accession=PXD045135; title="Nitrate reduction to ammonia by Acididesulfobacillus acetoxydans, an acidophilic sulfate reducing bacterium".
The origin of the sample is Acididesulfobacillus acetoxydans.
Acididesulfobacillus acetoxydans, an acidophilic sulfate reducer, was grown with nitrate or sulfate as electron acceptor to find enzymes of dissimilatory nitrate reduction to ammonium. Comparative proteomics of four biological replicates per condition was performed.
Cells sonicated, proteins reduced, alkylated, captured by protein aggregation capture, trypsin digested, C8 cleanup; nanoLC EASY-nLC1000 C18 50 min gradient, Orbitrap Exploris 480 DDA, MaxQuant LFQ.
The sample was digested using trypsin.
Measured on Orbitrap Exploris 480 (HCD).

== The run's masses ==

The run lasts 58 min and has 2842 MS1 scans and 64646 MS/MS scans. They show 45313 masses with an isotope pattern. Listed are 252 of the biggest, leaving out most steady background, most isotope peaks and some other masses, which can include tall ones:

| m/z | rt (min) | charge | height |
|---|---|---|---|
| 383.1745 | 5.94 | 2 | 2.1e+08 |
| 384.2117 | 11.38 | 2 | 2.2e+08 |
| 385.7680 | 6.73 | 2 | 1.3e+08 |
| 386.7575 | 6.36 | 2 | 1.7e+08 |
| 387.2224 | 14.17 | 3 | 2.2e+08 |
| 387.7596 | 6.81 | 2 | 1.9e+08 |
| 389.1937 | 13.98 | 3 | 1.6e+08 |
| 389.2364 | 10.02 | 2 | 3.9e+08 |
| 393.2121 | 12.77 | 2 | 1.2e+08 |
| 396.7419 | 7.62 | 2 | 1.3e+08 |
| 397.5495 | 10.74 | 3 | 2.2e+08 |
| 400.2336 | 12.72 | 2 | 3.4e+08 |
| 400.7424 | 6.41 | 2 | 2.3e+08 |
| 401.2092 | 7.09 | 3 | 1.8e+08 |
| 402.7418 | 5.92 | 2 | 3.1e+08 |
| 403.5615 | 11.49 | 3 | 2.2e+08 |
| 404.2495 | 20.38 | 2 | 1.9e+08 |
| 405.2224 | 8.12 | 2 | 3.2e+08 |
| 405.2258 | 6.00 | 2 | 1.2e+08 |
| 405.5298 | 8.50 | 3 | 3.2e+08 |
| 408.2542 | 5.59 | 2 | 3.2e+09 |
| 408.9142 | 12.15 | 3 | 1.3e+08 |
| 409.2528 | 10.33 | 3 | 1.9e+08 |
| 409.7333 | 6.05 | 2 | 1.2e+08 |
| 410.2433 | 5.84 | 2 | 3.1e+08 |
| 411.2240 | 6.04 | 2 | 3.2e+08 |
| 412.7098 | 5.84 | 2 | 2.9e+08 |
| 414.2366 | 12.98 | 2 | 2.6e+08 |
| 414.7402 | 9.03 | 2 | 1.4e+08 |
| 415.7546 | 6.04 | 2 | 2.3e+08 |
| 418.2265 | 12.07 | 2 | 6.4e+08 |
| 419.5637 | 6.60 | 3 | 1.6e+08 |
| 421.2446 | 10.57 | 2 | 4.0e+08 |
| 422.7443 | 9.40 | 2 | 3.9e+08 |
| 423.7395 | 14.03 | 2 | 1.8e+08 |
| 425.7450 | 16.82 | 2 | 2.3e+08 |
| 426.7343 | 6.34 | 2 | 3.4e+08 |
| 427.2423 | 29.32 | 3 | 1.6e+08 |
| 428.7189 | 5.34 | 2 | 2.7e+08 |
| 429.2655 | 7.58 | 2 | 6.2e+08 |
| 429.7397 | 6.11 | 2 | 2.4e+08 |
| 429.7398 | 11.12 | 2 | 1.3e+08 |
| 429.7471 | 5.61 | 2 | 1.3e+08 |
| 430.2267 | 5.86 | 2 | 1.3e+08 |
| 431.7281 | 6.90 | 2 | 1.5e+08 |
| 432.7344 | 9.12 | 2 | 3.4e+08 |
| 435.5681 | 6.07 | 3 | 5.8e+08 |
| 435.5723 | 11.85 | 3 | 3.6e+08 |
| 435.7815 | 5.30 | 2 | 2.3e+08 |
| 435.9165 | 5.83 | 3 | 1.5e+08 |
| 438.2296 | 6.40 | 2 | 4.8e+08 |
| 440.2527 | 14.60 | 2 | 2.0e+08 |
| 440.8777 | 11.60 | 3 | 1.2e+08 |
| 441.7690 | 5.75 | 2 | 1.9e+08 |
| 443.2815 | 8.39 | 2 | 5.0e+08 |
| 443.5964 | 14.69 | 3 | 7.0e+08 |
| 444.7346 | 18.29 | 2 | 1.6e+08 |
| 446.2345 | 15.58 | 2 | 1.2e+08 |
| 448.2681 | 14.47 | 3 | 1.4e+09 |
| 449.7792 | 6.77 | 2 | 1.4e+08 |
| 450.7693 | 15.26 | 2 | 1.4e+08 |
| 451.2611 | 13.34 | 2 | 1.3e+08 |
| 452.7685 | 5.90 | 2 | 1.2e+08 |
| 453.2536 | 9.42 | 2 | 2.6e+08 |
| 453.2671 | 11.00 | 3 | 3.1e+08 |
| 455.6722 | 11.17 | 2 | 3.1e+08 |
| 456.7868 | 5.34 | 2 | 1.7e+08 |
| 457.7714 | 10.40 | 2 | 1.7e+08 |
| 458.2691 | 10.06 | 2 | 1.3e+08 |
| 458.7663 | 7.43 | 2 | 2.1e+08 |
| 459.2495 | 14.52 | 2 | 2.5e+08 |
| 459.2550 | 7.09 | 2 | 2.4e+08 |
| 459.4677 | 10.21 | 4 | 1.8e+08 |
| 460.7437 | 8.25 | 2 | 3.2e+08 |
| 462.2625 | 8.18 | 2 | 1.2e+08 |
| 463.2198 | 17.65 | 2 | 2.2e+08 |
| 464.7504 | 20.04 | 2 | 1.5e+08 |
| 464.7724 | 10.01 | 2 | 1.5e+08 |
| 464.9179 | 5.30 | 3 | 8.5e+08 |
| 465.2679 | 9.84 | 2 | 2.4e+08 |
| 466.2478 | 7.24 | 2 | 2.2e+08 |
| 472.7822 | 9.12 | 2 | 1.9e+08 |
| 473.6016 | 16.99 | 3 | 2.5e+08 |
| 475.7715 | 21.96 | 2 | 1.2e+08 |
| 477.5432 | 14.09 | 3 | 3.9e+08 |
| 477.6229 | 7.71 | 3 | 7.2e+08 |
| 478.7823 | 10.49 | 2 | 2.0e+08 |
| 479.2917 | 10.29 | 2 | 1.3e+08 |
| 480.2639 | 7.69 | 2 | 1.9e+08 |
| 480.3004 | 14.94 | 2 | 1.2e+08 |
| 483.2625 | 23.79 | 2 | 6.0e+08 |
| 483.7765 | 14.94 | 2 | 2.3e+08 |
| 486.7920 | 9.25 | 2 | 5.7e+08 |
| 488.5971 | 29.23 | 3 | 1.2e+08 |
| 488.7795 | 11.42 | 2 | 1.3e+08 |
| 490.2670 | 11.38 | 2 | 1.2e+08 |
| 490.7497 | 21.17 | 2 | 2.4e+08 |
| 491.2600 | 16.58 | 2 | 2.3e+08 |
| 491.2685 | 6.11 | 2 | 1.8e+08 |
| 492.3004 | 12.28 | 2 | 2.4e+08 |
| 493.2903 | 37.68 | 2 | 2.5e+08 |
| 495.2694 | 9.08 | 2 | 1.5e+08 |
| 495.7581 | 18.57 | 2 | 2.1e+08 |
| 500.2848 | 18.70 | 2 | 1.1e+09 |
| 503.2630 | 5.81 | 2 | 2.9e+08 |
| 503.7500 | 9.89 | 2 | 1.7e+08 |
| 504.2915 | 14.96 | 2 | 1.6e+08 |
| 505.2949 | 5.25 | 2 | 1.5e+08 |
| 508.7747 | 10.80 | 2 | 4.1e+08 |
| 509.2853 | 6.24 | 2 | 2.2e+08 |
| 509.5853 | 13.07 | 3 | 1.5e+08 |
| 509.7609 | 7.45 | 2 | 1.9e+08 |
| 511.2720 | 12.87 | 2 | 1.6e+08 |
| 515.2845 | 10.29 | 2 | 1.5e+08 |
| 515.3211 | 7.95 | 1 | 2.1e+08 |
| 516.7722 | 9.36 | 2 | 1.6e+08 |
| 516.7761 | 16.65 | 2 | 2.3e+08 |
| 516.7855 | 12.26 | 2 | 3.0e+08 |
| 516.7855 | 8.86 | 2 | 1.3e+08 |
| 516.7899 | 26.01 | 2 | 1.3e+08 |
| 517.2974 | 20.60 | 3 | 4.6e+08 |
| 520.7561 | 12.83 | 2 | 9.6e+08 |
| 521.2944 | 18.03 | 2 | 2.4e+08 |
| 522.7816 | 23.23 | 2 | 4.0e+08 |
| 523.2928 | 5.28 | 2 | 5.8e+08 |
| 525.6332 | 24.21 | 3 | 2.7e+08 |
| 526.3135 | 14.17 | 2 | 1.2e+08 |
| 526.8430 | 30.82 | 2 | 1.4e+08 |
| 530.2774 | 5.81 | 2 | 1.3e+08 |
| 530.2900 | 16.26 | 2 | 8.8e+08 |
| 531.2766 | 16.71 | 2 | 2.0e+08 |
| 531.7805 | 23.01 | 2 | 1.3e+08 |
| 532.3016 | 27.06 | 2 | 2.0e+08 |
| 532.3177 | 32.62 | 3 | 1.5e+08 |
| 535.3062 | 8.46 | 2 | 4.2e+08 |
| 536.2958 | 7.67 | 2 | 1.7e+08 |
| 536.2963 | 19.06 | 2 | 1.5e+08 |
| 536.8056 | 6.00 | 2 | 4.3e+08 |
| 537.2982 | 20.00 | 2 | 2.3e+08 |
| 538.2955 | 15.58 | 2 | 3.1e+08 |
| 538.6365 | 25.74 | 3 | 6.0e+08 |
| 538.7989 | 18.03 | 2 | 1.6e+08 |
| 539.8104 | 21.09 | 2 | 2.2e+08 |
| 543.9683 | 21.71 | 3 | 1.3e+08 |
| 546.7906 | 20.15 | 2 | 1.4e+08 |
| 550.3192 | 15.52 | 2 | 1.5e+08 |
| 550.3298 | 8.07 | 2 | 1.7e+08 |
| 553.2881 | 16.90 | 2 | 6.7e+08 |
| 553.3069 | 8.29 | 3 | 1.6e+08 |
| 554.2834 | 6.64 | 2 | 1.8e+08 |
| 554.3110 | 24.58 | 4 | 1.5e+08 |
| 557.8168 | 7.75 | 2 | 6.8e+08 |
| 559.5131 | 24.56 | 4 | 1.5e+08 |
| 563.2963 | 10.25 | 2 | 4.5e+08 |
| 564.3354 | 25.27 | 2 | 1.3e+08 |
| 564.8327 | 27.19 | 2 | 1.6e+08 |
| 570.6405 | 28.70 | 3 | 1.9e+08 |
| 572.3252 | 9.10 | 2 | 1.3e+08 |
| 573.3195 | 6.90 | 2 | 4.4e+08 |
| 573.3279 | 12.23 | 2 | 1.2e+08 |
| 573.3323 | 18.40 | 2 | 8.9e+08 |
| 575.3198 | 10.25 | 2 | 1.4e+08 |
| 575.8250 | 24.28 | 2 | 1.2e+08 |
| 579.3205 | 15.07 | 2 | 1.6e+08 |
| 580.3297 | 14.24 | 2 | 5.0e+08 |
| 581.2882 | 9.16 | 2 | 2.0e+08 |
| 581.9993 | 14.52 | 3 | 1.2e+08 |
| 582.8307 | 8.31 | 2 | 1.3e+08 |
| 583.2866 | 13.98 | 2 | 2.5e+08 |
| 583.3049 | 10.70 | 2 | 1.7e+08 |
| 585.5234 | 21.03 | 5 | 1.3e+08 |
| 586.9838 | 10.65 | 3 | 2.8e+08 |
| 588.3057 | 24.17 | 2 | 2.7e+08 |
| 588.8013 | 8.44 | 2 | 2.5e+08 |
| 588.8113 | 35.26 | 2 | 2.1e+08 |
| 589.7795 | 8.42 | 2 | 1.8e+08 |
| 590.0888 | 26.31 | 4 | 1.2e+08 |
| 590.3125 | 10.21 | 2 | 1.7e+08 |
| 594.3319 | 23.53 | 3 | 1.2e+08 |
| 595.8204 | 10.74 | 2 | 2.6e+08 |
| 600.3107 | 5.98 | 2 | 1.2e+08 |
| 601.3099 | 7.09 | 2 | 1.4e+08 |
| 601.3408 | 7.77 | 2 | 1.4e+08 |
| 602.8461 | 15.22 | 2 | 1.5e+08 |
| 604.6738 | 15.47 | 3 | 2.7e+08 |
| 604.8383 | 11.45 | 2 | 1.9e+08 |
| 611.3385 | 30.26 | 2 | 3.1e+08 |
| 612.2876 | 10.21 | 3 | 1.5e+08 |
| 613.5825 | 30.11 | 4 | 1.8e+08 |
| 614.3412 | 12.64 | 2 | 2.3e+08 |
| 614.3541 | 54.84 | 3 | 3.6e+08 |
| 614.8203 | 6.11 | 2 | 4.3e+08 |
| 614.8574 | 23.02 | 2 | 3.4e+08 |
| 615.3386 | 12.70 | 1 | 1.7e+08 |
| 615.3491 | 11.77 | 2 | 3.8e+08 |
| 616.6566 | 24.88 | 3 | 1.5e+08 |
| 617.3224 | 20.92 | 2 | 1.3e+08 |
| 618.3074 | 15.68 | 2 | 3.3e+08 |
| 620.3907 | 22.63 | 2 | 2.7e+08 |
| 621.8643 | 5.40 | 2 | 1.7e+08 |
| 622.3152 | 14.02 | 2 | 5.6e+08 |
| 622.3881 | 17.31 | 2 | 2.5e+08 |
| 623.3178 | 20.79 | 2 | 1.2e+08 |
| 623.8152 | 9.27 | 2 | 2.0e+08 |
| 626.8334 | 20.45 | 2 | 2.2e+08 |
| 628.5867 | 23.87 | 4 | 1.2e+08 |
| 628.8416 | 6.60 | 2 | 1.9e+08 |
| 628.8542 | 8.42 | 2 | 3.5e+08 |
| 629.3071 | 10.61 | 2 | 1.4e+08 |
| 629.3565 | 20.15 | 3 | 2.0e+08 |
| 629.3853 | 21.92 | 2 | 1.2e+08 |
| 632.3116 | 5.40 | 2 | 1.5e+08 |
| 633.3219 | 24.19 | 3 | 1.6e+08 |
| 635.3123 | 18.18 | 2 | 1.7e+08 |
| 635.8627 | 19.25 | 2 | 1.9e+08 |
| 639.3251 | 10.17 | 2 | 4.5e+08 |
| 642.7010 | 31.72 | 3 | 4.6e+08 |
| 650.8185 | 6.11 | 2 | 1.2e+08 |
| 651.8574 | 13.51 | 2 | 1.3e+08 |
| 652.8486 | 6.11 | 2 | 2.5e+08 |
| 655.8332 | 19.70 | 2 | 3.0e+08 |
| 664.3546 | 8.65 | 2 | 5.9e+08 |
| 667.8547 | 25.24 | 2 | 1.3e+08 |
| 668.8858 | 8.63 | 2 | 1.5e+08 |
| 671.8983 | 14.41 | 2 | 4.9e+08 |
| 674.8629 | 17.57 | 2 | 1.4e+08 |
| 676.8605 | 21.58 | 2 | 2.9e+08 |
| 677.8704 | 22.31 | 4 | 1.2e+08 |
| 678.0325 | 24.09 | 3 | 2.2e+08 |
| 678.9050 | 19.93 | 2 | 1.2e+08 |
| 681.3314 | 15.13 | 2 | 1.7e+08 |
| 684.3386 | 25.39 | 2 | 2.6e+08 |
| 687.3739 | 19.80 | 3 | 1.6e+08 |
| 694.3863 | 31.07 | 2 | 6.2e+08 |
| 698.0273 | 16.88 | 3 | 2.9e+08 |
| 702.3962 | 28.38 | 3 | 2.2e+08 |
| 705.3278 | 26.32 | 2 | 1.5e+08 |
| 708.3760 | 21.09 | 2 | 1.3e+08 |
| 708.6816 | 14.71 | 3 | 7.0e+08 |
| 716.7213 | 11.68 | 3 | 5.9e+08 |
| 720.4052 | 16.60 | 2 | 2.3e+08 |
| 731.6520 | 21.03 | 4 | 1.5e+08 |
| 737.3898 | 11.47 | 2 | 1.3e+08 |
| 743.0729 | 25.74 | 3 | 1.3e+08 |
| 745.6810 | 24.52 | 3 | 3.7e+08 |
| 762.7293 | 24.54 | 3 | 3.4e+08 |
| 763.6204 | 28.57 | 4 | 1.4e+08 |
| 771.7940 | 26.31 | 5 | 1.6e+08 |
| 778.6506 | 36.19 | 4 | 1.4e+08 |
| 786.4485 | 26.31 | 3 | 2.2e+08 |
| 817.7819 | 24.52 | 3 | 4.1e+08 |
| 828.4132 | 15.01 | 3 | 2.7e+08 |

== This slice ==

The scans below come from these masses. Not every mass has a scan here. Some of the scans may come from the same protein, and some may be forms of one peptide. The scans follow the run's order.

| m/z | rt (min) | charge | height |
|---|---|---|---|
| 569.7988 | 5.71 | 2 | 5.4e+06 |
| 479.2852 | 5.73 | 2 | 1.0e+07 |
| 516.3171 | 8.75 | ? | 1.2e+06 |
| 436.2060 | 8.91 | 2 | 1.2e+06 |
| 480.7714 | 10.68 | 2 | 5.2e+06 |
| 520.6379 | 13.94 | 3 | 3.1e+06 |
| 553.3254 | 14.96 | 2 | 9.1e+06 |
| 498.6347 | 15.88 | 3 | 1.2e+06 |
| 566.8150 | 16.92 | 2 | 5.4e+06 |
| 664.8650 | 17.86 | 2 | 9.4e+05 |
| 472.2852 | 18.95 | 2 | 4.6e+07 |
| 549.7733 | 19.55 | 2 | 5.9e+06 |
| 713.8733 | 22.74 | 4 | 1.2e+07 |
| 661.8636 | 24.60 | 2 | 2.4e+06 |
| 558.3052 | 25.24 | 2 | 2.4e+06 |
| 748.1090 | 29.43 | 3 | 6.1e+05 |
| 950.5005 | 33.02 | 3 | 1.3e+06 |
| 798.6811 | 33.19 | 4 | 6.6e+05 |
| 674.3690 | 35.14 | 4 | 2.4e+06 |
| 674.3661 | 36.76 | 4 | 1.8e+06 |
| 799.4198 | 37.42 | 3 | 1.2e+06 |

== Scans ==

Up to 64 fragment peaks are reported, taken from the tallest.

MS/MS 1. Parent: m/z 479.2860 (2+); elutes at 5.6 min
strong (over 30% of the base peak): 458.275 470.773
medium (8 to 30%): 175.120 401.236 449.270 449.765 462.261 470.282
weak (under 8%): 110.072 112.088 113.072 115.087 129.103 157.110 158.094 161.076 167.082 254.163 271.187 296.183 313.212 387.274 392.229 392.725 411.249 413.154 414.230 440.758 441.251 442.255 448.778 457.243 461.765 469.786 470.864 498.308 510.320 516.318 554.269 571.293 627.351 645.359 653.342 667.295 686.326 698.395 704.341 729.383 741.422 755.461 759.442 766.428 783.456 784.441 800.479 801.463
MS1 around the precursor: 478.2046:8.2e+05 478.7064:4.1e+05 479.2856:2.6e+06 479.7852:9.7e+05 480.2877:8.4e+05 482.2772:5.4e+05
Candidate: RREEVLR
Confidence in the match: 99%
Protein: HD/PDEase domain protein (DEACI_2523, A0A8S0VXF6)
Ions assigned: 112.088 -> immonium R-17 | 157.110 -> y1-18 | 158.094 -> y1-17 | 175.120 -> y1 | 296.183 -> b2-17 | 313.212 -> b2 | 387.274 -> y3 | 392.229 -> b6^2 | 392.725 -> y6-17^2 | 401.236 -> y6^2 | 442.255 -> b3 | 470.282 -> precursor-18^2 | 470.773 -> precursor-17^2 | 498.308 -> y4-18 | 516.318 -> y4 | 554.269 -> b4-17 | 571.293 -> b4 | 627.351 -> y5-18 | 645.359 -> y5 | 653.342 -> b5-17 | 755.461 -> a6 | 766.428 -> b6-17 | 783.456 -> b6 | 784.441 -> y6-17 | 801.463 -> y6

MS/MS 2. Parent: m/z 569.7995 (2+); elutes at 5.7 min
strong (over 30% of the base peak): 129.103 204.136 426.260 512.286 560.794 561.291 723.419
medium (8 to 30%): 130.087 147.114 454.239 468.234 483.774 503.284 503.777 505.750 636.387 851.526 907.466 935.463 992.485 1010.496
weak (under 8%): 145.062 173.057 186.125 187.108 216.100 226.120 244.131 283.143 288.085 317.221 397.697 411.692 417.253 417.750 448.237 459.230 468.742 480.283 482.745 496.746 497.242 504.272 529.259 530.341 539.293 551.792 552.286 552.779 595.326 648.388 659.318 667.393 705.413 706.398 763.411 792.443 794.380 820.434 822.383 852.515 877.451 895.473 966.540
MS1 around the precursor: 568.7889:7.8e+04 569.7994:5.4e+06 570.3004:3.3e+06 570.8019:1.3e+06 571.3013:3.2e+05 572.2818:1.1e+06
Candidate: DGDKSRYLGK
Confidence in the match: 99%
Protein: Enolase (eno, A0A8S0W6A8)
Ions assigned: 129.103 -> y1-18 | 130.087 -> y1-17 | 145.062 -> a2 | 147.114 -> y1 | 173.057 -> b2 | 186.125 -> y2-18 | 187.108 -> y2-17 | 204.136 -> y2 | 244.131 -> int. DK | 288.085 -> b3 | 317.221 -> y3 | 411.692 -> b7^2 | 417.253 -> y7-18^2 | 417.750 -> y7-17^2 | 426.260 -> y7^2 | 459.230 -> b8-18^2 | 468.234 -> b8^2 | 480.283 -> y4 | 483.774 -> y8^2 | 496.746 -> b9^2 | 503.284 -> y9-18^2 | 503.777 -> y9-17^2 | 512.286 -> y9^2 | 560.794 -> precursor-18^2 | 561.291 -> precursor-17^2 | 636.387 -> y5 | 659.318 -> b6 | 705.413 -> y6-18 | 706.398 -> y6-17 | 723.419 -> y6 | 794.380 -> a7 | 822.383 -> b7 | 907.466 -> a8 | 935.463 -> b8 | 966.540 -> y8 | 992.485 -> b9

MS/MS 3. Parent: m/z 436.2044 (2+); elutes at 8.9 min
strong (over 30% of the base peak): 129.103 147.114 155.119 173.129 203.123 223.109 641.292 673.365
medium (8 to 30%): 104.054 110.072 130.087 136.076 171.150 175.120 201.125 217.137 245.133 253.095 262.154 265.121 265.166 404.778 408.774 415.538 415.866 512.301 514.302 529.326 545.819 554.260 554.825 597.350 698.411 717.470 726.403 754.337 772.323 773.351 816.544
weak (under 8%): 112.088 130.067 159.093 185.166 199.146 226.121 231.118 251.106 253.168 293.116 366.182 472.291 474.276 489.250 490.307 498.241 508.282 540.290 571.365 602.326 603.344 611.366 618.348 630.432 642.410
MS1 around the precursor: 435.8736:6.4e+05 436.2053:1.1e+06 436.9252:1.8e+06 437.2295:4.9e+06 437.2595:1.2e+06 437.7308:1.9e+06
Candidate: VMSYESR
Confidence in the match: 98%
Protein: Glucose-1-phosphate adenylyltransferase (DEACI_0988, A0A8S0Y253)
Ions assigned: 104.054 -> immonium M | 112.088 -> immonium R-17 | 136.076 -> immonium Y | 175.120 -> y1 | 203.123 -> a2 | 231.118 -> b2 | 262.154 -> y2 | 554.260 -> y4 | 641.292 -> y5

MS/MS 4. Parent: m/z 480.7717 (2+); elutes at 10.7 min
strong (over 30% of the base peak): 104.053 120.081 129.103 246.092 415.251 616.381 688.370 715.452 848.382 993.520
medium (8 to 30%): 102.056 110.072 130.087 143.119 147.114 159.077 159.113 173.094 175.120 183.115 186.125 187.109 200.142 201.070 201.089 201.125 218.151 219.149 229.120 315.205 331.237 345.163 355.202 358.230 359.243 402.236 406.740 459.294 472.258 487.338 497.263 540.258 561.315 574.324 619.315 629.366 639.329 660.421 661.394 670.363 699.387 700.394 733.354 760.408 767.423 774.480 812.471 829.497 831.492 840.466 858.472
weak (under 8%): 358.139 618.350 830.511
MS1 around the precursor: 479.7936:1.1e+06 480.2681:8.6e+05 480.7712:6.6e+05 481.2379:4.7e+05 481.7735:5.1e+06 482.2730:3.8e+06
Candidate: MNVEKALR
Confidence in the match: 99%
Protein: Heavy-metal-associated domain (DEACI_1059, A0A8S0XAW4)
Ions assigned: 102.056 -> immonium E | 104.053 -> immonium M | 175.120 -> y1 | 246.092 -> b2 | 345.163 -> b3 | 358.230 -> y6^2 | 359.243 -> y3 | 406.740 -> y7-17^2 | 415.251 -> y7^2 | 472.258 -> precursor-17^2 | 487.338 -> y4 | 616.381 -> y5 | 715.452 -> y6 | 812.471 -> y7-17 | 829.497 -> y7

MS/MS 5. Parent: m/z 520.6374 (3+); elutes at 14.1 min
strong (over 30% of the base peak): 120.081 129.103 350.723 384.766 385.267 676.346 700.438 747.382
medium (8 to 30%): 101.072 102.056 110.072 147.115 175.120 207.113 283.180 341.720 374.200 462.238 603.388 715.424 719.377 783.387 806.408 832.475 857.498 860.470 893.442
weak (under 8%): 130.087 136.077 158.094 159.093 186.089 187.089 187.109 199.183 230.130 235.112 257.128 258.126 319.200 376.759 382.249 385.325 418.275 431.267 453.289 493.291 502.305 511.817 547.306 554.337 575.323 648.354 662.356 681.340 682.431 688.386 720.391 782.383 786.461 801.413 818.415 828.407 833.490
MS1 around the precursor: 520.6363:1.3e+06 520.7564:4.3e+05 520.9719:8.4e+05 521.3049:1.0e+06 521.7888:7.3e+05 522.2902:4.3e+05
Candidate: ARTFAEALPGKVATK
Confidence in the match: 99%
Protein: HD/PDEase domain protein (DEACI_2523, A0A8S0VXF6)
Ions assigned: 102.056 -> immonium E | 120.081 -> immonium F | 129.103 -> y1-18 | 130.087 -> y1-17 | 147.115 -> y1 | 283.180 -> int. PGK | 319.200 -> y3 | 341.720 -> y7-18^2 | 350.723 -> y7^2 | 374.200 -> b7^2 | 382.249 -> int. PGKV | 418.275 -> y4 | 453.289 -> int. PGKVA | 547.306 -> b5 | 554.337 -> int. PGKVAT | 603.388 -> y6 | 648.354 -> b13-17^2 | 676.346 -> b6 | 682.431 -> y7-18 | 700.438 -> y7 | 747.382 -> b7 | 832.475 -> a8 | 860.470 -> b8
Probably mixed in: FSSGSLTEGR (2+, m/z 520.76): 175.120 -> y1 | 235.112 -> b2 | 575.323 -> y5 | 662.356 -> y6 | 719.377 -> y7 | 806.408 -> y8 | 893.442 -> y9

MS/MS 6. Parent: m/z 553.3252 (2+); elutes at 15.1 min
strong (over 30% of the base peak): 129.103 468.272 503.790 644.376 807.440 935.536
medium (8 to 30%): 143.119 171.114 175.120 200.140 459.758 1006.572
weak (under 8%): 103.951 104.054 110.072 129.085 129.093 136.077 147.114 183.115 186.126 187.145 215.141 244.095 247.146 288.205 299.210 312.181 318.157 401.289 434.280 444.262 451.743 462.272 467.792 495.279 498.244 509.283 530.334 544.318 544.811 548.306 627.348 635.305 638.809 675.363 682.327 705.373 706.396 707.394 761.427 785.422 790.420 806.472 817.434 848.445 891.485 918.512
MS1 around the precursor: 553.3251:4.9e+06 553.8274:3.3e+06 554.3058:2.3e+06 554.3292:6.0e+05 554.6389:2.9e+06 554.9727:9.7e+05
Candidate: VAKYNELLR
Confidence in the match: 99%
Protein: Enolase (eno, A0A8S0W6A8)
Ions assigned: 136.077 -> immonium Y | 143.119 -> a2 | 171.114 -> b2 | 175.120 -> y1 | 200.140 -> int. AK | 244.095 -> int. NE | 288.205 -> y2 | 299.210 -> b3 | 401.289 -> y3 | 434.280 -> a4 | 444.262 -> b4-18 | 459.758 -> y7-17^2 | 462.272 -> b4 | 468.272 -> y7^2 | 495.279 -> y8-17^2 | 503.790 -> y8^2 | 530.334 -> y4 | 544.318 -> precursor-18^2 | 544.811 -> precursor-17^2 | 627.348 -> y5-17 | 644.376 -> y5 | 790.420 -> y6-17 | 807.440 -> y6 | 918.512 -> y7-17 | 935.536 -> y7 | 1006.572 -> y8

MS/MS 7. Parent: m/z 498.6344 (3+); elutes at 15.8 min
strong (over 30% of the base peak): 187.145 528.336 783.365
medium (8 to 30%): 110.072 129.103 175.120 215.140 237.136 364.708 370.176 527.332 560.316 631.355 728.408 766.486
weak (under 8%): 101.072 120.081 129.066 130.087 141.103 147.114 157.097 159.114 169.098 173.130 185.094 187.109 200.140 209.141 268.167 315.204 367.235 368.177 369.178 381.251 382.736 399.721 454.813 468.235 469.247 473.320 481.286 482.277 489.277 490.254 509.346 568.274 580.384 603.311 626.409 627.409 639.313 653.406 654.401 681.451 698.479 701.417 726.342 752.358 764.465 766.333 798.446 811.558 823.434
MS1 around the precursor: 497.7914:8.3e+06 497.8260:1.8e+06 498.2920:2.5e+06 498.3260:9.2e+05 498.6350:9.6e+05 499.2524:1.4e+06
Candidate: SVAKPLGLPAGQVTR
Confidence in the match: 90%
Protein: Spore germination YpeB (DEACI_0389, A0A8S0WE16)
Ions assigned: 101.072 -> immonium Q | 159.114 -> a2 | 169.098 -> b2-18 | 175.120 -> y1 | 187.109 -> b2 | 268.167 -> int. PLG | 364.708 -> y7^2 | 381.251 -> int. PLGL | 560.316 -> y5 | 631.355 -> y6 | 653.406 -> b7 | 654.401 -> y13^2 | 728.408 -> y7 | 766.486 -> b8

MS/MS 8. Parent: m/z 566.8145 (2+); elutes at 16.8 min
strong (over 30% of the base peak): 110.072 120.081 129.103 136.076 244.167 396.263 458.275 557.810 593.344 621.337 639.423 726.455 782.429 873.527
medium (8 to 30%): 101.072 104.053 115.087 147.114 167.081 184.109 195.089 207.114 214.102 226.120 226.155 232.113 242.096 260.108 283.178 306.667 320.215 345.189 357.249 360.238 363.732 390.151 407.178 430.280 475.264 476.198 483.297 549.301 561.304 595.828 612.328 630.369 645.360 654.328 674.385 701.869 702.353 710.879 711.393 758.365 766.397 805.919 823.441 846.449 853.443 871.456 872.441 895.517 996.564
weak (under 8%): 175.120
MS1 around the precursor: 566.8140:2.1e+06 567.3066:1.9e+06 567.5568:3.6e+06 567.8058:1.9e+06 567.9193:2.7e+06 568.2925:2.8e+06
Candidate: QMFSPGKLPK
Confidence in the match: 99%
Protein: HD/PDEase domain protein (DEACI_2523, A0A8S0VXF6)
Ions assigned: 101.072 -> a1 | 104.053 -> immonium M | 120.081 -> immonium F | 129.103 -> y1-18 | 147.114 -> y1 | 226.155 -> y2-18 | 232.113 -> a2 | 242.096 -> b2-18 | 244.167 -> y2 | 260.108 -> b2 | 283.178 -> int. PGK | 320.215 -> y6^2 | 357.249 -> y3 | 363.732 -> y7^2 | 390.151 -> b3-17 | 396.263 -> int. PGKL | 407.178 -> b3 | 476.198 -> b4-18 | 557.810 -> precursor-18^2 | 639.423 -> y6 | 726.455 -> y7 | 758.365 -> b7-18 | 871.456 -> b8-18 | 872.441 -> b8-17 | 873.527 -> y8
Probably mixed in: RSTIYPQMVGHTIAVHDGRK (4+, m/z 567.31): 345.189 -> b3 | 360.238 -> y3 | 458.275 -> b4 | 475.264 -> y4 | 612.328 -> y5 | 621.337 -> b5 | 711.393 -> y6 | 782.429 -> y7 | 846.449 -> b7 | 895.517 -> y8 | 996.564 -> y9

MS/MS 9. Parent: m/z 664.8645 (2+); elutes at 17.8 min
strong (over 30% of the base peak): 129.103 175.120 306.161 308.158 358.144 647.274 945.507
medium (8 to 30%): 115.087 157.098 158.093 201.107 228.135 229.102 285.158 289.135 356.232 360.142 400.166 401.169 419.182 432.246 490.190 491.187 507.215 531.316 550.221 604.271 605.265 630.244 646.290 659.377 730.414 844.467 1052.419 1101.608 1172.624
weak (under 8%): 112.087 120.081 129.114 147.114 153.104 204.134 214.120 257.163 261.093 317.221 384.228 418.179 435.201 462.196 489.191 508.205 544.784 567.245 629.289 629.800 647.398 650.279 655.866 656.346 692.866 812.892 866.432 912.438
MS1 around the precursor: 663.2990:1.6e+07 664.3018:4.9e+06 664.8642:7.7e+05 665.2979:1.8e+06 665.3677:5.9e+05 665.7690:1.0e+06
Candidate: GVAGVTNAQVDLGK
Confidence in the match: 99%
Protein: Heavy-metal-associated domain (DEACI_1059, A0A8S0XAW4)
Ions assigned: 129.103 -> a2 | 147.114 -> y1 | 157.098 -> b2 | 204.134 -> y2 | 228.135 -> b3 | 257.163 -> a4 | 285.158 -> b4 | 317.221 -> y3 | 356.232 -> a5 | 384.228 -> b5 | 432.246 -> y4 | 531.316 -> y5 | 655.866 -> precursor-18^2 | 656.346 -> precursor-17^2 | 659.377 -> y6 | 730.414 -> y7 | 844.467 -> y8 | 945.507 -> y9 | 1101.608 -> y11 | 1172.624 -> y12

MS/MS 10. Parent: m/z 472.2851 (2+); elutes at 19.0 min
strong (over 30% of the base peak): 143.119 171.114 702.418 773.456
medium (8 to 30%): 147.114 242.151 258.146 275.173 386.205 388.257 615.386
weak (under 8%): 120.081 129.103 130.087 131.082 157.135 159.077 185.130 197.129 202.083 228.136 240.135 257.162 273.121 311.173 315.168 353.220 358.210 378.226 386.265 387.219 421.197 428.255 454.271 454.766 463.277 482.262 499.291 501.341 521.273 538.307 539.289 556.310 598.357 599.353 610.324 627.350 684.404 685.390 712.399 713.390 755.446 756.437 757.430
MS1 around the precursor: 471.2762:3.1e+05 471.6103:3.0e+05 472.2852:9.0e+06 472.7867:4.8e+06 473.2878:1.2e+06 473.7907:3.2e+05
Candidate: GLASNILQK
Confidence in the match: 99%
Protein: HD/PDEase domain protein (DEACI_2523, A0A8S0VXF6)
Ions assigned: 129.103 -> y1-18 | 130.087 -> y1-17 | 131.082 -> int. AS-28 | 143.119 -> a2 | 147.114 -> y1 | 157.135 -> int. LA-28 | 159.077 -> int. AS | 171.114 -> b2 | 185.130 -> int. LA | 202.083 -> int. SN | 228.136 -> int. NI | 242.151 -> b3 | 257.162 -> y2-18 | 258.146 -> y2-17 | 273.121 -> int. ASN | 275.173 -> y2 | 311.173 -> b4-18 | 315.168 -> int. SNI | 378.226 -> y7-18^2 | 386.205 -> int. LASN | 388.257 -> y3 | 428.255 -> int. SNIL | 463.277 -> precursor-18^2 | 501.341 -> y4 | 539.289 -> b6-17 | 556.310 -> b6 | 598.357 -> y5-17 | 615.386 -> y5 | 684.404 -> y6-18 | 685.390 -> y6-17 | 702.418 -> y6 | 755.446 -> y7-18 | 773.456 -> y7

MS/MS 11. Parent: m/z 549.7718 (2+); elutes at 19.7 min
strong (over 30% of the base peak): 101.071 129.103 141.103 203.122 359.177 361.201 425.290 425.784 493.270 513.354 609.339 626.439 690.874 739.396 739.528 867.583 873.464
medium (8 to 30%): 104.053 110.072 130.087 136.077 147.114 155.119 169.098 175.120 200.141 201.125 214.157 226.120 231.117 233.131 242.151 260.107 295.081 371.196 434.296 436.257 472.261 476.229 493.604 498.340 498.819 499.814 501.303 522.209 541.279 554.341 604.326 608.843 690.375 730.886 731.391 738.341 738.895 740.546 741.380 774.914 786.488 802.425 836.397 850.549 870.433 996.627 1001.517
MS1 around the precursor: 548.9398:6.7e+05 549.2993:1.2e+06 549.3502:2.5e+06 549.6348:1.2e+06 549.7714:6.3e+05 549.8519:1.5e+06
Candidate: unassigned
Several fragments fit a peptide of similar m/z: VMQILPIRK (2+, m/z 549.35): 147.114 -> y1 | 231.117 -> b2 | 359.177 -> b3 | 472.261 -> b4 | 513.354 -> y4 | 626.439 -> y5 | 867.583 -> y7

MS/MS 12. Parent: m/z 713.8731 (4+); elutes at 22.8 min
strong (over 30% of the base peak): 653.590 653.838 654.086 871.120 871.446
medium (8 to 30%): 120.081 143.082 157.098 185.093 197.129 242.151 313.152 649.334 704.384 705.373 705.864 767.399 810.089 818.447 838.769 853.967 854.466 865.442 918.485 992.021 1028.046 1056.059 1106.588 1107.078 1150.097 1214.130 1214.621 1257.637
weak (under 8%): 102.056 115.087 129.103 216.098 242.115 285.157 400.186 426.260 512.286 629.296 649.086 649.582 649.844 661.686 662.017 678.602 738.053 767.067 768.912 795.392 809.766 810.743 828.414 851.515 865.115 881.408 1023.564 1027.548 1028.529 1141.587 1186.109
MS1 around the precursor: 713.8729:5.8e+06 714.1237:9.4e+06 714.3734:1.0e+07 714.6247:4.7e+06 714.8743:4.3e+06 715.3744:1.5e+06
Candidate: AAVPSGASTGAFEAVELRDGDKSRYLGK
Confidence in the match: 99%
Protein: Enolase (eno, A0A8S0W6A8)
Ions assigned: 102.056 -> immonium E | 115.087 -> a2 | 120.081 -> immonium F | 129.103 -> y1-18 | 143.082 -> b2 | 216.098 -> int. SGA | 242.115 -> int. PSG | 242.151 -> b3 | 313.152 -> int. PSGA | 400.186 -> int. PSGAS | 426.260 -> y7^2 | 512.286 -> y9^2 | 653.590 -> y25^4 | 653.838 -> y25^4 isotope | 654.086 -> y25^4 2nd isotope | 661.686 -> y17^3 | 662.017 -> y17^3 isotope | 704.384 -> y12^2 | 738.053 -> y20^3 | 767.067 -> y21^3 | 767.399 -> y21^3 isotope | 768.912 -> y13^2 | 818.447 -> y14^2 | 838.769 -> y24^3 | 851.515 -> y7 | 853.967 -> y15^2 | 854.466 -> y15^2 isotope | 871.120 -> y25^3 | 918.485 -> y16^2 | 992.021 -> y17^2 | 1023.564 -> y9 | 1027.548 -> y18^2 | 1028.046 -> y18^2 isotope | 1056.059 -> y19^2 | 1106.588 -> y20^2 | 1141.587 -> y21-17^2 | 1150.097 -> y21^2 | 1214.130 -> y23^2 | 1257.637 -> y24^2

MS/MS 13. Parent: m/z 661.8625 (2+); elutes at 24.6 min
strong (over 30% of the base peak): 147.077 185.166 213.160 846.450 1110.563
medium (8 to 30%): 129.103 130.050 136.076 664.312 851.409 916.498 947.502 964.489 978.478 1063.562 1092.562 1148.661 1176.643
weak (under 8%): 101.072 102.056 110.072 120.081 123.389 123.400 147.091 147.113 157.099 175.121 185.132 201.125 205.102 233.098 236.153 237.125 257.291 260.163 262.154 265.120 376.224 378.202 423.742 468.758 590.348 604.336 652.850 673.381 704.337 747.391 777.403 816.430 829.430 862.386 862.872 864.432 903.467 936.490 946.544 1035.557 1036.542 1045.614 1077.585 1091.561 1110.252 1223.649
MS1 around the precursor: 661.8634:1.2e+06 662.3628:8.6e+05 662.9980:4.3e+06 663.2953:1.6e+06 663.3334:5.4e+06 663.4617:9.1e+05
Candidate: VIYTPRGEFIQ
Confidence in the match: 99%
Protein: Spore germination YpeB (DEACI_0389, A0A8S0WE16)
Ions assigned: 101.072 -> immonium Q | 102.056 -> immonium E | 120.081 -> immonium F | 130.050 -> y1-17 | 136.076 -> immonium Y | 147.077 -> y1 | 185.166 -> a2 | 213.160 -> b2 | 237.125 -> int. YT-28 | 260.163 -> y2 | 265.120 -> int. YT | 376.224 -> b3 | 378.202 -> int. IYT | 652.850 -> precursor-18^2 | 829.430 -> y7-17 | 846.450 -> y7 | 916.498 -> b8 | 947.502 -> y8 | 1063.562 -> b9 | 1092.562 -> y9-18 | 1110.563 -> y9 | 1176.643 -> b10 | 1223.649 -> y10
Probably mixed in: TMLNSISMEAAR (2+, m/z 662.33): 175.121 -> y1 | 233.098 -> b2 | 664.312 -> y6 | 864.432 -> y8 | 978.478 -> y9 | 1091.561 -> y10

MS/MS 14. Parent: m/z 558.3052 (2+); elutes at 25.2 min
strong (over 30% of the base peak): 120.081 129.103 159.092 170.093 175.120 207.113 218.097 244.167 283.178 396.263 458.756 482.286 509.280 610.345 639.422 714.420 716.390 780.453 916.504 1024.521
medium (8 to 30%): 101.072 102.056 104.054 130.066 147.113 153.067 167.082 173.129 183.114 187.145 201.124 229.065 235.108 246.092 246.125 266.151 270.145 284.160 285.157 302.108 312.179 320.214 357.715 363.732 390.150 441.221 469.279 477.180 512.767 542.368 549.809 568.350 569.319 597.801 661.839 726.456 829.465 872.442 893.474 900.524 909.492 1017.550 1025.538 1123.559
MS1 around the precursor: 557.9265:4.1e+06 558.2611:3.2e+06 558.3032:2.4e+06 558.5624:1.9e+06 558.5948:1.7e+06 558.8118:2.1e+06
Compared with scan 8, the neutral mass is about 17.02 Da lighter. The peaks in common include that scan's y1, y2, y6, y6^2, y7 and y7^2. Moved by the same mass: scan 8's b3 to 390.150.
Candidate: (-17.03)-QMFSPGKLPK
Confidence in the match: 99%
Protein: HD/PDEase domain protein (DEACI_2523, A0A8S0VXF6)
Ions assigned: 101.072 -> immonium Q | 104.054 -> immonium M | 120.081 -> immonium F | 129.103 -> y1-18 | 147.113 -> y1 | 244.167 -> y2 | 283.178 -> int. PGK | 320.214 -> y6^2 | 363.732 -> y7^2 | 390.150 -> b3 | 396.263 -> int. PGKL | 477.180 -> b4 | 542.368 -> y5 | 639.422 -> y6 | 726.456 -> y7 | 872.442 -> b8
Probably mixed in: NMESWDEGLQGIHR (3+, m/z 557.93): 175.120 -> y1 | 246.092 -> b2 | 312.179 -> y2 | 482.286 -> y4 | 610.345 -> y5 | 780.453 -> y7 | 909.492 -> y8 | 1024.521 -> y9

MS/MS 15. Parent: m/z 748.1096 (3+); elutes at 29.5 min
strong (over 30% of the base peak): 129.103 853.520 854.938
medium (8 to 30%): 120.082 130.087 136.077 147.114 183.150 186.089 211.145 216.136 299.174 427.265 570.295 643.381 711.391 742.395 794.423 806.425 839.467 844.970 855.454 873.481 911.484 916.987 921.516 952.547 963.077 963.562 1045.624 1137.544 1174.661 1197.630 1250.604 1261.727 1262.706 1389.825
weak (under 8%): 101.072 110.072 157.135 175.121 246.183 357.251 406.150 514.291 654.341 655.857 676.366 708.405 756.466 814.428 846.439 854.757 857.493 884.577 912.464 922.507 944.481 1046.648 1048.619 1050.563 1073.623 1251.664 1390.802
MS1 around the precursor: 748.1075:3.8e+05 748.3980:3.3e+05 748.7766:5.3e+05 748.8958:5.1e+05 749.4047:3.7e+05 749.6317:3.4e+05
Candidate: FGLPIRYVVESKPLGTAGPLK
Confidence in the match: 90%
Protein: Glucose-1-phosphate adenylyltransferase (DEACI_0988, A0A8S0Y253)
Ions assigned: 120.082 -> immonium F | 129.103 -> y1-18 | 130.087 -> y1-17 | 136.077 -> immonium Y | 147.114 -> y1 | 357.251 -> y3 | 427.265 -> y9^2 | 643.381 -> y7 | 756.466 -> y8 | 853.520 -> y9 | 963.077 -> y18^2 | 1045.624 -> b9 | 1048.619 -> b20^2 | 1174.661 -> b10

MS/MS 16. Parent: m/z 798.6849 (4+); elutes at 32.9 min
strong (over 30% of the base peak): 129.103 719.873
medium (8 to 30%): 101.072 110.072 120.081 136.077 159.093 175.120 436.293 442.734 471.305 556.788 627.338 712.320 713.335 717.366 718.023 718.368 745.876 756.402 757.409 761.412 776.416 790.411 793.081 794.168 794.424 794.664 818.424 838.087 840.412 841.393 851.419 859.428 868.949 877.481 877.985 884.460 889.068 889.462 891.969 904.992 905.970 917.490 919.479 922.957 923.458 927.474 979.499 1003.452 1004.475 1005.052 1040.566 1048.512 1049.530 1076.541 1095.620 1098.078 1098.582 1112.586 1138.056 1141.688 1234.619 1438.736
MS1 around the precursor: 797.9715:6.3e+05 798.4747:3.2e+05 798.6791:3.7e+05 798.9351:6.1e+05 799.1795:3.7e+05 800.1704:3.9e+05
Candidate: SVRNGLEQLDASLEKLPPLKYQGEYSTR
Confidence in the match: 90%
Protein: Spore germination YpeB (DEACI_0389, A0A8S0WE16)
Ions assigned: 101.072 -> immonium Q | 136.077 -> immonium Y | 175.120 -> y1 | 436.293 -> int. KLPP | 442.734 -> b8^2 | 556.788 -> b10^2 | 712.320 -> y6 | 719.873 -> y12^2 | 756.402 -> b7 | 776.416 -> y13^2 | 794.168 -> precursor-18^4 | 794.424 -> precursor-17^4 | 877.481 -> b16^2 | 877.985 -> b16^2 isotope | 884.460 -> b8 | 904.992 -> y15^2 | 917.490 -> b17-17^2 | 1003.452 -> y8 | 1005.052 -> y17^2 | 1040.566 -> y18^2 | 1098.078 -> y19^2 | 1098.582 -> y19^2 isotope | 1112.586 -> b10 | 1438.736 -> y12

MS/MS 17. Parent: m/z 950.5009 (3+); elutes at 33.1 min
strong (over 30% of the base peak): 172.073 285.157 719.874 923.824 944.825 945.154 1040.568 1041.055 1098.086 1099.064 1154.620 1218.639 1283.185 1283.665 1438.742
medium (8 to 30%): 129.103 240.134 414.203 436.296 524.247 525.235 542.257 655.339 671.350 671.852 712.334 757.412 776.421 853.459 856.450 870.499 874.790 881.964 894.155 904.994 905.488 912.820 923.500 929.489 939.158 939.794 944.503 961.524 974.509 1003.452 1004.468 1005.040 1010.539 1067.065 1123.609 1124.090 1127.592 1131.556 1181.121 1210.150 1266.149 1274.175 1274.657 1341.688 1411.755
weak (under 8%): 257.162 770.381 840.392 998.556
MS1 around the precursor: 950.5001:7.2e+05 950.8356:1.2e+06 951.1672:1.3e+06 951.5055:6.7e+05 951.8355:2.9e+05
Relative to scan 16, the neutral mass is about 342.23 Da lighter. Recurring here: scan 16's y6, y8, y12, y12^2, y13^2, y15^2, y17^2 and y18^2.
Candidate: NGLEQLDASLEKLPPLKYQGEYSTR
Confidence in the match: 99%
Protein: Spore germination YpeB (DEACI_0389, A0A8S0WE16)
Ions assigned: 172.073 -> b2 | 257.162 -> a3 | 285.157 -> b3 | 414.203 -> b4 | 436.296 -> int. KLPP | 524.247 -> b5-18 | 525.235 -> b5-17 | 542.257 -> b5 | 655.339 -> b6 | 671.350 -> y11^2 | 671.852 -> y11^2 isotope | 712.334 -> y6 | 719.874 -> y12^2 | 770.381 -> b7 | 776.421 -> y13^2 | 840.392 -> y7 | 904.994 -> y15^2 | 905.488 -> y15^2 isotope | 944.503 -> precursor-18^3 | 944.825 -> precursor-17^3 | 945.154 -> precursor-17^3 isotope | 961.524 -> y16^2 | 1003.452 -> y8 | 1005.040 -> y17^2 | 1040.568 -> y18^2 | 1098.086 -> b20^2 | 1131.556 -> y9 | 1154.620 -> y20^2 | 1210.150 -> y21-17^2 | 1218.639 -> y21^2 | 1274.175 -> y22-18^2 | 1274.657 -> y22-17^2 | 1283.185 -> y22^2 | 1341.688 -> y11 | 1411.755 -> b13 | 1438.742 -> y12

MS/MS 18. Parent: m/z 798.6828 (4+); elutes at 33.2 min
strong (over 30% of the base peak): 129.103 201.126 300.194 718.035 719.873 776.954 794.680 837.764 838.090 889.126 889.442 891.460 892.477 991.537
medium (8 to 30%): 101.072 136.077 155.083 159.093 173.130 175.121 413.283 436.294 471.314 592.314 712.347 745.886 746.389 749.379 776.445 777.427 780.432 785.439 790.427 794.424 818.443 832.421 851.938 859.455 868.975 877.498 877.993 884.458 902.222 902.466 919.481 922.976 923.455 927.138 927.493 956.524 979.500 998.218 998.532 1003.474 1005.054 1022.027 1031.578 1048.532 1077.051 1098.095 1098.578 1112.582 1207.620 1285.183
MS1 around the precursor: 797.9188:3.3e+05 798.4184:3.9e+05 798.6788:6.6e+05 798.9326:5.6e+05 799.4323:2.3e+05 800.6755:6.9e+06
Same precursor as scan 16 and at about the same time. Shared peaks include that scan's b8, b10, b16^2, y1, y8, y12^2, y17^2 and y19^2.
Candidate: SVRNGLEQLDASLEKLPPLKYQGEYSTR
Confidence in the match: 60%
Protein: Spore germination YpeB (DEACI_0389, A0A8S0WE16), if the peptide is right
Ions assigned: 101.072 -> immonium Q | 136.077 -> immonium Y | 175.121 -> y1 | 592.314 -> b11^2 | 712.347 -> y6 | 719.873 -> y12^2 | 794.424 -> precursor-17^4 | 794.680 -> precursor-17^4 isotope | 868.975 -> b16-17^2 | 877.498 -> b16^2 | 877.993 -> b16^2 isotope | 884.458 -> b8 | 1003.474 -> y8 | 1005.054 -> y17^2 | 1031.578 -> y18-18^2 | 1098.095 -> y19^2 | 1112.582 -> b10

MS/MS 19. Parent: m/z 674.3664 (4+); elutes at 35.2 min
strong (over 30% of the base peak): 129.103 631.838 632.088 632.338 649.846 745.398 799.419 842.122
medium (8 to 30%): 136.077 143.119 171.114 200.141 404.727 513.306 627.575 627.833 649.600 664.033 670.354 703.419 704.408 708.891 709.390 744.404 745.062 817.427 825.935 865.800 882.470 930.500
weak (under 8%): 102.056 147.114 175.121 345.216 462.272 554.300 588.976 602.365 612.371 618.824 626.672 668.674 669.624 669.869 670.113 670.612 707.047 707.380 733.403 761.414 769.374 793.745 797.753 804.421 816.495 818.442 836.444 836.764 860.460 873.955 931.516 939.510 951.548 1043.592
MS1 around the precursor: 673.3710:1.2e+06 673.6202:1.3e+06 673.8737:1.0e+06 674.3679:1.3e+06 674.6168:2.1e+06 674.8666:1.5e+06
Compared with scan 6, this peptide measures about 1588.80 Da heavier. Shared peaks include that scan's b2, b4 and y1.
Candidate: VAKYNELLRIEEELGESAVYRGR
Confidence in the match: 99%
Protein: Enolase (eno, A0A8S0W6A8)
Ions assigned: 102.056 -> immonium E | 136.077 -> immonium Y | 143.119 -> a2 | 171.114 -> b2 | 175.121 -> y1 | 404.727 -> y7^2 | 462.272 -> b4 | 554.300 -> y10^2 | 618.824 -> y11^2 | 631.838 -> y21^4 | 632.088 -> y21^4 isotope | 632.338 -> y21^4 2nd isotope | 649.600 -> y22^4 | 649.846 -> y22^4 isotope | 664.033 -> y17^3 | 669.869 -> precursor-18^4 | 670.113 -> precursor-17^4 | 707.047 -> y18^3 | 707.380 -> y18^3 isotope | 745.062 -> y19^3 | 745.398 -> y19^3 isotope | 799.419 -> y20^3 | 804.421 -> y14^2 | 818.442 -> b7 | 842.122 -> y21^3 | 865.800 -> y22^3 | 873.955 -> y15-17^2 | 882.470 -> y15^2 | 930.500 -> y16-17^2 | 931.516 -> b8

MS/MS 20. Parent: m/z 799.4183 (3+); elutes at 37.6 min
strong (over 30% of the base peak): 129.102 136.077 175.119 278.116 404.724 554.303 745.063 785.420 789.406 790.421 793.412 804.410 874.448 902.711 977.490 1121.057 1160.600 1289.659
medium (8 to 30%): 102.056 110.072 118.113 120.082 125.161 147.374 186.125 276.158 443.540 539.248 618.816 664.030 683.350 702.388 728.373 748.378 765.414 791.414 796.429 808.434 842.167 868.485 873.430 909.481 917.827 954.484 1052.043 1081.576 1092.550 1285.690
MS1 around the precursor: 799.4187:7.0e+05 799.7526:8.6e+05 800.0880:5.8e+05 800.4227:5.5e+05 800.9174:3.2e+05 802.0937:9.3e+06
Against scan 19, this peptide measures about 298.20 Da lighter. Shared peaks include that scan's y1, y7^2, y10^2, y11^2, y14^2, y17^3 and y19^3.
Candidate: YNELLRIEEELGESAVYRGR
Confidence in the match: 90%
Protein: Enolase (eno, A0A8S0W6A8)
Ions assigned: 102.056 -> immonium E | 136.077 -> immonium Y | 175.119 -> y1 | 276.158 -> y4^2 | 278.116 -> b2 | 404.724 -> y7^2 | 554.303 -> y10^2 | 618.816 -> y11^2 | 664.030 -> y17^3 | 683.350 -> y12^2 | 745.063 -> y19^3 | 790.421 -> y7-18 | 791.414 -> y7-17 | 793.412 -> precursor-18^3 | 804.410 -> y14^2 | 808.434 -> y7 | 977.490 -> y9-17 | 1160.600 -> b9 | 1289.659 -> b10

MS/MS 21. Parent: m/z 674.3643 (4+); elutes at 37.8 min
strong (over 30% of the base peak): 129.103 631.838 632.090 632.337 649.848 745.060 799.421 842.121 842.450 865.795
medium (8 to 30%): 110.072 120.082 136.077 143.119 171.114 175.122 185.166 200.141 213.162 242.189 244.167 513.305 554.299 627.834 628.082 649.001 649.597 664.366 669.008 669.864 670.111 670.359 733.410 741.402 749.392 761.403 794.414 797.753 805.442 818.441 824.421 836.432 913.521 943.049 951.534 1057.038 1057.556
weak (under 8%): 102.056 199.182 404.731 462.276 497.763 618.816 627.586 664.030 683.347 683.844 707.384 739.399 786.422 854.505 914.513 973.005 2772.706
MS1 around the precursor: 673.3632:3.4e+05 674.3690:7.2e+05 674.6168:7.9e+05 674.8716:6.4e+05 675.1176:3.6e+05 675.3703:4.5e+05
The same precursor as scan 19, but 3 min later. Recurring here: scan 19's y11^2, y17^3, y19^3, y20^3, y21^3, y21^4, y22^3 and y22^4.
Candidate: VAKYNELLRIEEELGESAVYRGR
Confidence in the match: 99%
Protein: Enolase (eno, A0A8S0W6A8)
Ions assigned: 102.056 -> immonium E | 136.077 -> immonium Y | 143.119 -> a2 | 171.114 -> b2 | 175.122 -> y1 | 404.731 -> y7^2 | 462.276 -> b4 | 497.763 -> y9^2 | 554.299 -> y10^2 | 618.816 -> y11^2 | 631.838 -> y21^4 | 632.090 -> y21^4 isotope | 632.337 -> y21^4 2nd isotope | 649.597 -> y22^4 | 649.848 -> y22^4 isotope | 664.030 -> y17^3 | 664.366 -> y17^3 isotope | 669.864 -> precursor-18^4 | 670.111 -> precursor-17^4 | 670.359 -> precursor-17^4 isotope | 683.347 -> y12^2 | 683.844 -> y12^2 isotope | 745.060 -> y19^3 | 794.414 -> b13^2 | 799.421 -> y20^3 | 818.441 -> b7 | 842.121 -> y21^3 | 842.450 -> b14-17^2 | 865.795 -> y22^3 | 913.521 -> b8-18 | 914.513 -> b8-17

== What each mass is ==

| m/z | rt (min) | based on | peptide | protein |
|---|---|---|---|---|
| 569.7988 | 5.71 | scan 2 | DGDKSRYLGK | eno |
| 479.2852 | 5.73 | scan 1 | RREEVLR | HD/PDEase domain protein (A0A8S0VXF6) |
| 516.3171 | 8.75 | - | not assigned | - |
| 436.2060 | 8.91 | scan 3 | VMSYESR | Glucose-1-phosphate adenylyltransferase (A0A8S0Y253) |
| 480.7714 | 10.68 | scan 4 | MNVEKALR | Heavy-metal-associated domain (A0A8S0XAW4) |
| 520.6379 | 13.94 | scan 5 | ARTFAEALPGKVATK | HD/PDEase domain protein (A0A8S0VXF6) |
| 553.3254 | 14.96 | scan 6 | VAKYNELLR | eno |
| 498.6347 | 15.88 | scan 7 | SVAKPLGLPAGQVTR | Spore germination YpeB (A0A8S0WE16) |
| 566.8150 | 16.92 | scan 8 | QMFSPGKLPK | HD/PDEase domain protein (A0A8S0VXF6) |
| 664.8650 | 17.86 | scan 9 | GVAGVTNAQVDLGK | Heavy-metal-associated domain (A0A8S0XAW4) |
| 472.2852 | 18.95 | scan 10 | GLASNILQK | HD/PDEase domain protein (A0A8S0VXF6) |
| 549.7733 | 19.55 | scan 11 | not assigned | - |
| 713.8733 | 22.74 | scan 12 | AAVPSGASTGAFEAVELRDGDKSRYLGK | eno |
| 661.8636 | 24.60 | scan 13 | VIYTPRGEFIQ | Spore germination YpeB (A0A8S0WE16) |
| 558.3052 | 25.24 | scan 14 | (-17.03)-QMFSPGKLPK | HD/PDEase domain protein (A0A8S0VXF6) |
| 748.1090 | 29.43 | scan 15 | FGLPIRYVVESKPLGTAGPLK | Glucose-1-phosphate adenylyltransferase (A0A8S0Y253) |
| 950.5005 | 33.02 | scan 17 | NGLEQLDASLEKLPPLKYQGEYSTR | Spore germination YpeB (A0A8S0WE16) |
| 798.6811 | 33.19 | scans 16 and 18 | SVRNGLEQLDASLEKLPPLKYQGEYSTR | Spore germination YpeB (A0A8S0WE16) |
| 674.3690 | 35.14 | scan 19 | VAKYNELLRIEEELGESAVYRGR | eno |
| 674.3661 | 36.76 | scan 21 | VAKYNELLRIEEELGESAVYRGR | eno |
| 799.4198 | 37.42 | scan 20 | YNELLRIEEELGESAVYRGR | eno |

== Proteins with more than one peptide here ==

- Scans 1, 5, 8, 10 and 14: 4 peptides of HD/PDEase domain protein (DEACI_2523, A0A8S0VXF6). These scans cover residues 74-92, 152-166 and 175-181 of its 196 residues.
- Scans 2, 6, 12, 19, 20 and 21: 5 peptides of Enolase (eno, A0A8S0W6A8). These scans cover residues 35-62 and 398-420 of its 425 residues.
- Scans 3 and 15: 2 peptides of Glucose-1-phosphate adenylyltransferase (DEACI_0988, A0A8S0Y253). These scans cover residues 70-90 and 199-205 of its 263 residues.
- Scans 4 and 9: 2 peptides of Heavy-metal-associated domain (DEACI_1059, A0A8S0XAW4). These scans cover residues 19-40 of its 67 residues.
- Scans 7, 13, 16 and 17: 4 peptides of Spore germination YpeB (DEACI_0389, A0A8S0WE16). These scans cover residues 196-238 and 449-459 of its 459 residues. Scan 18 may belong here too.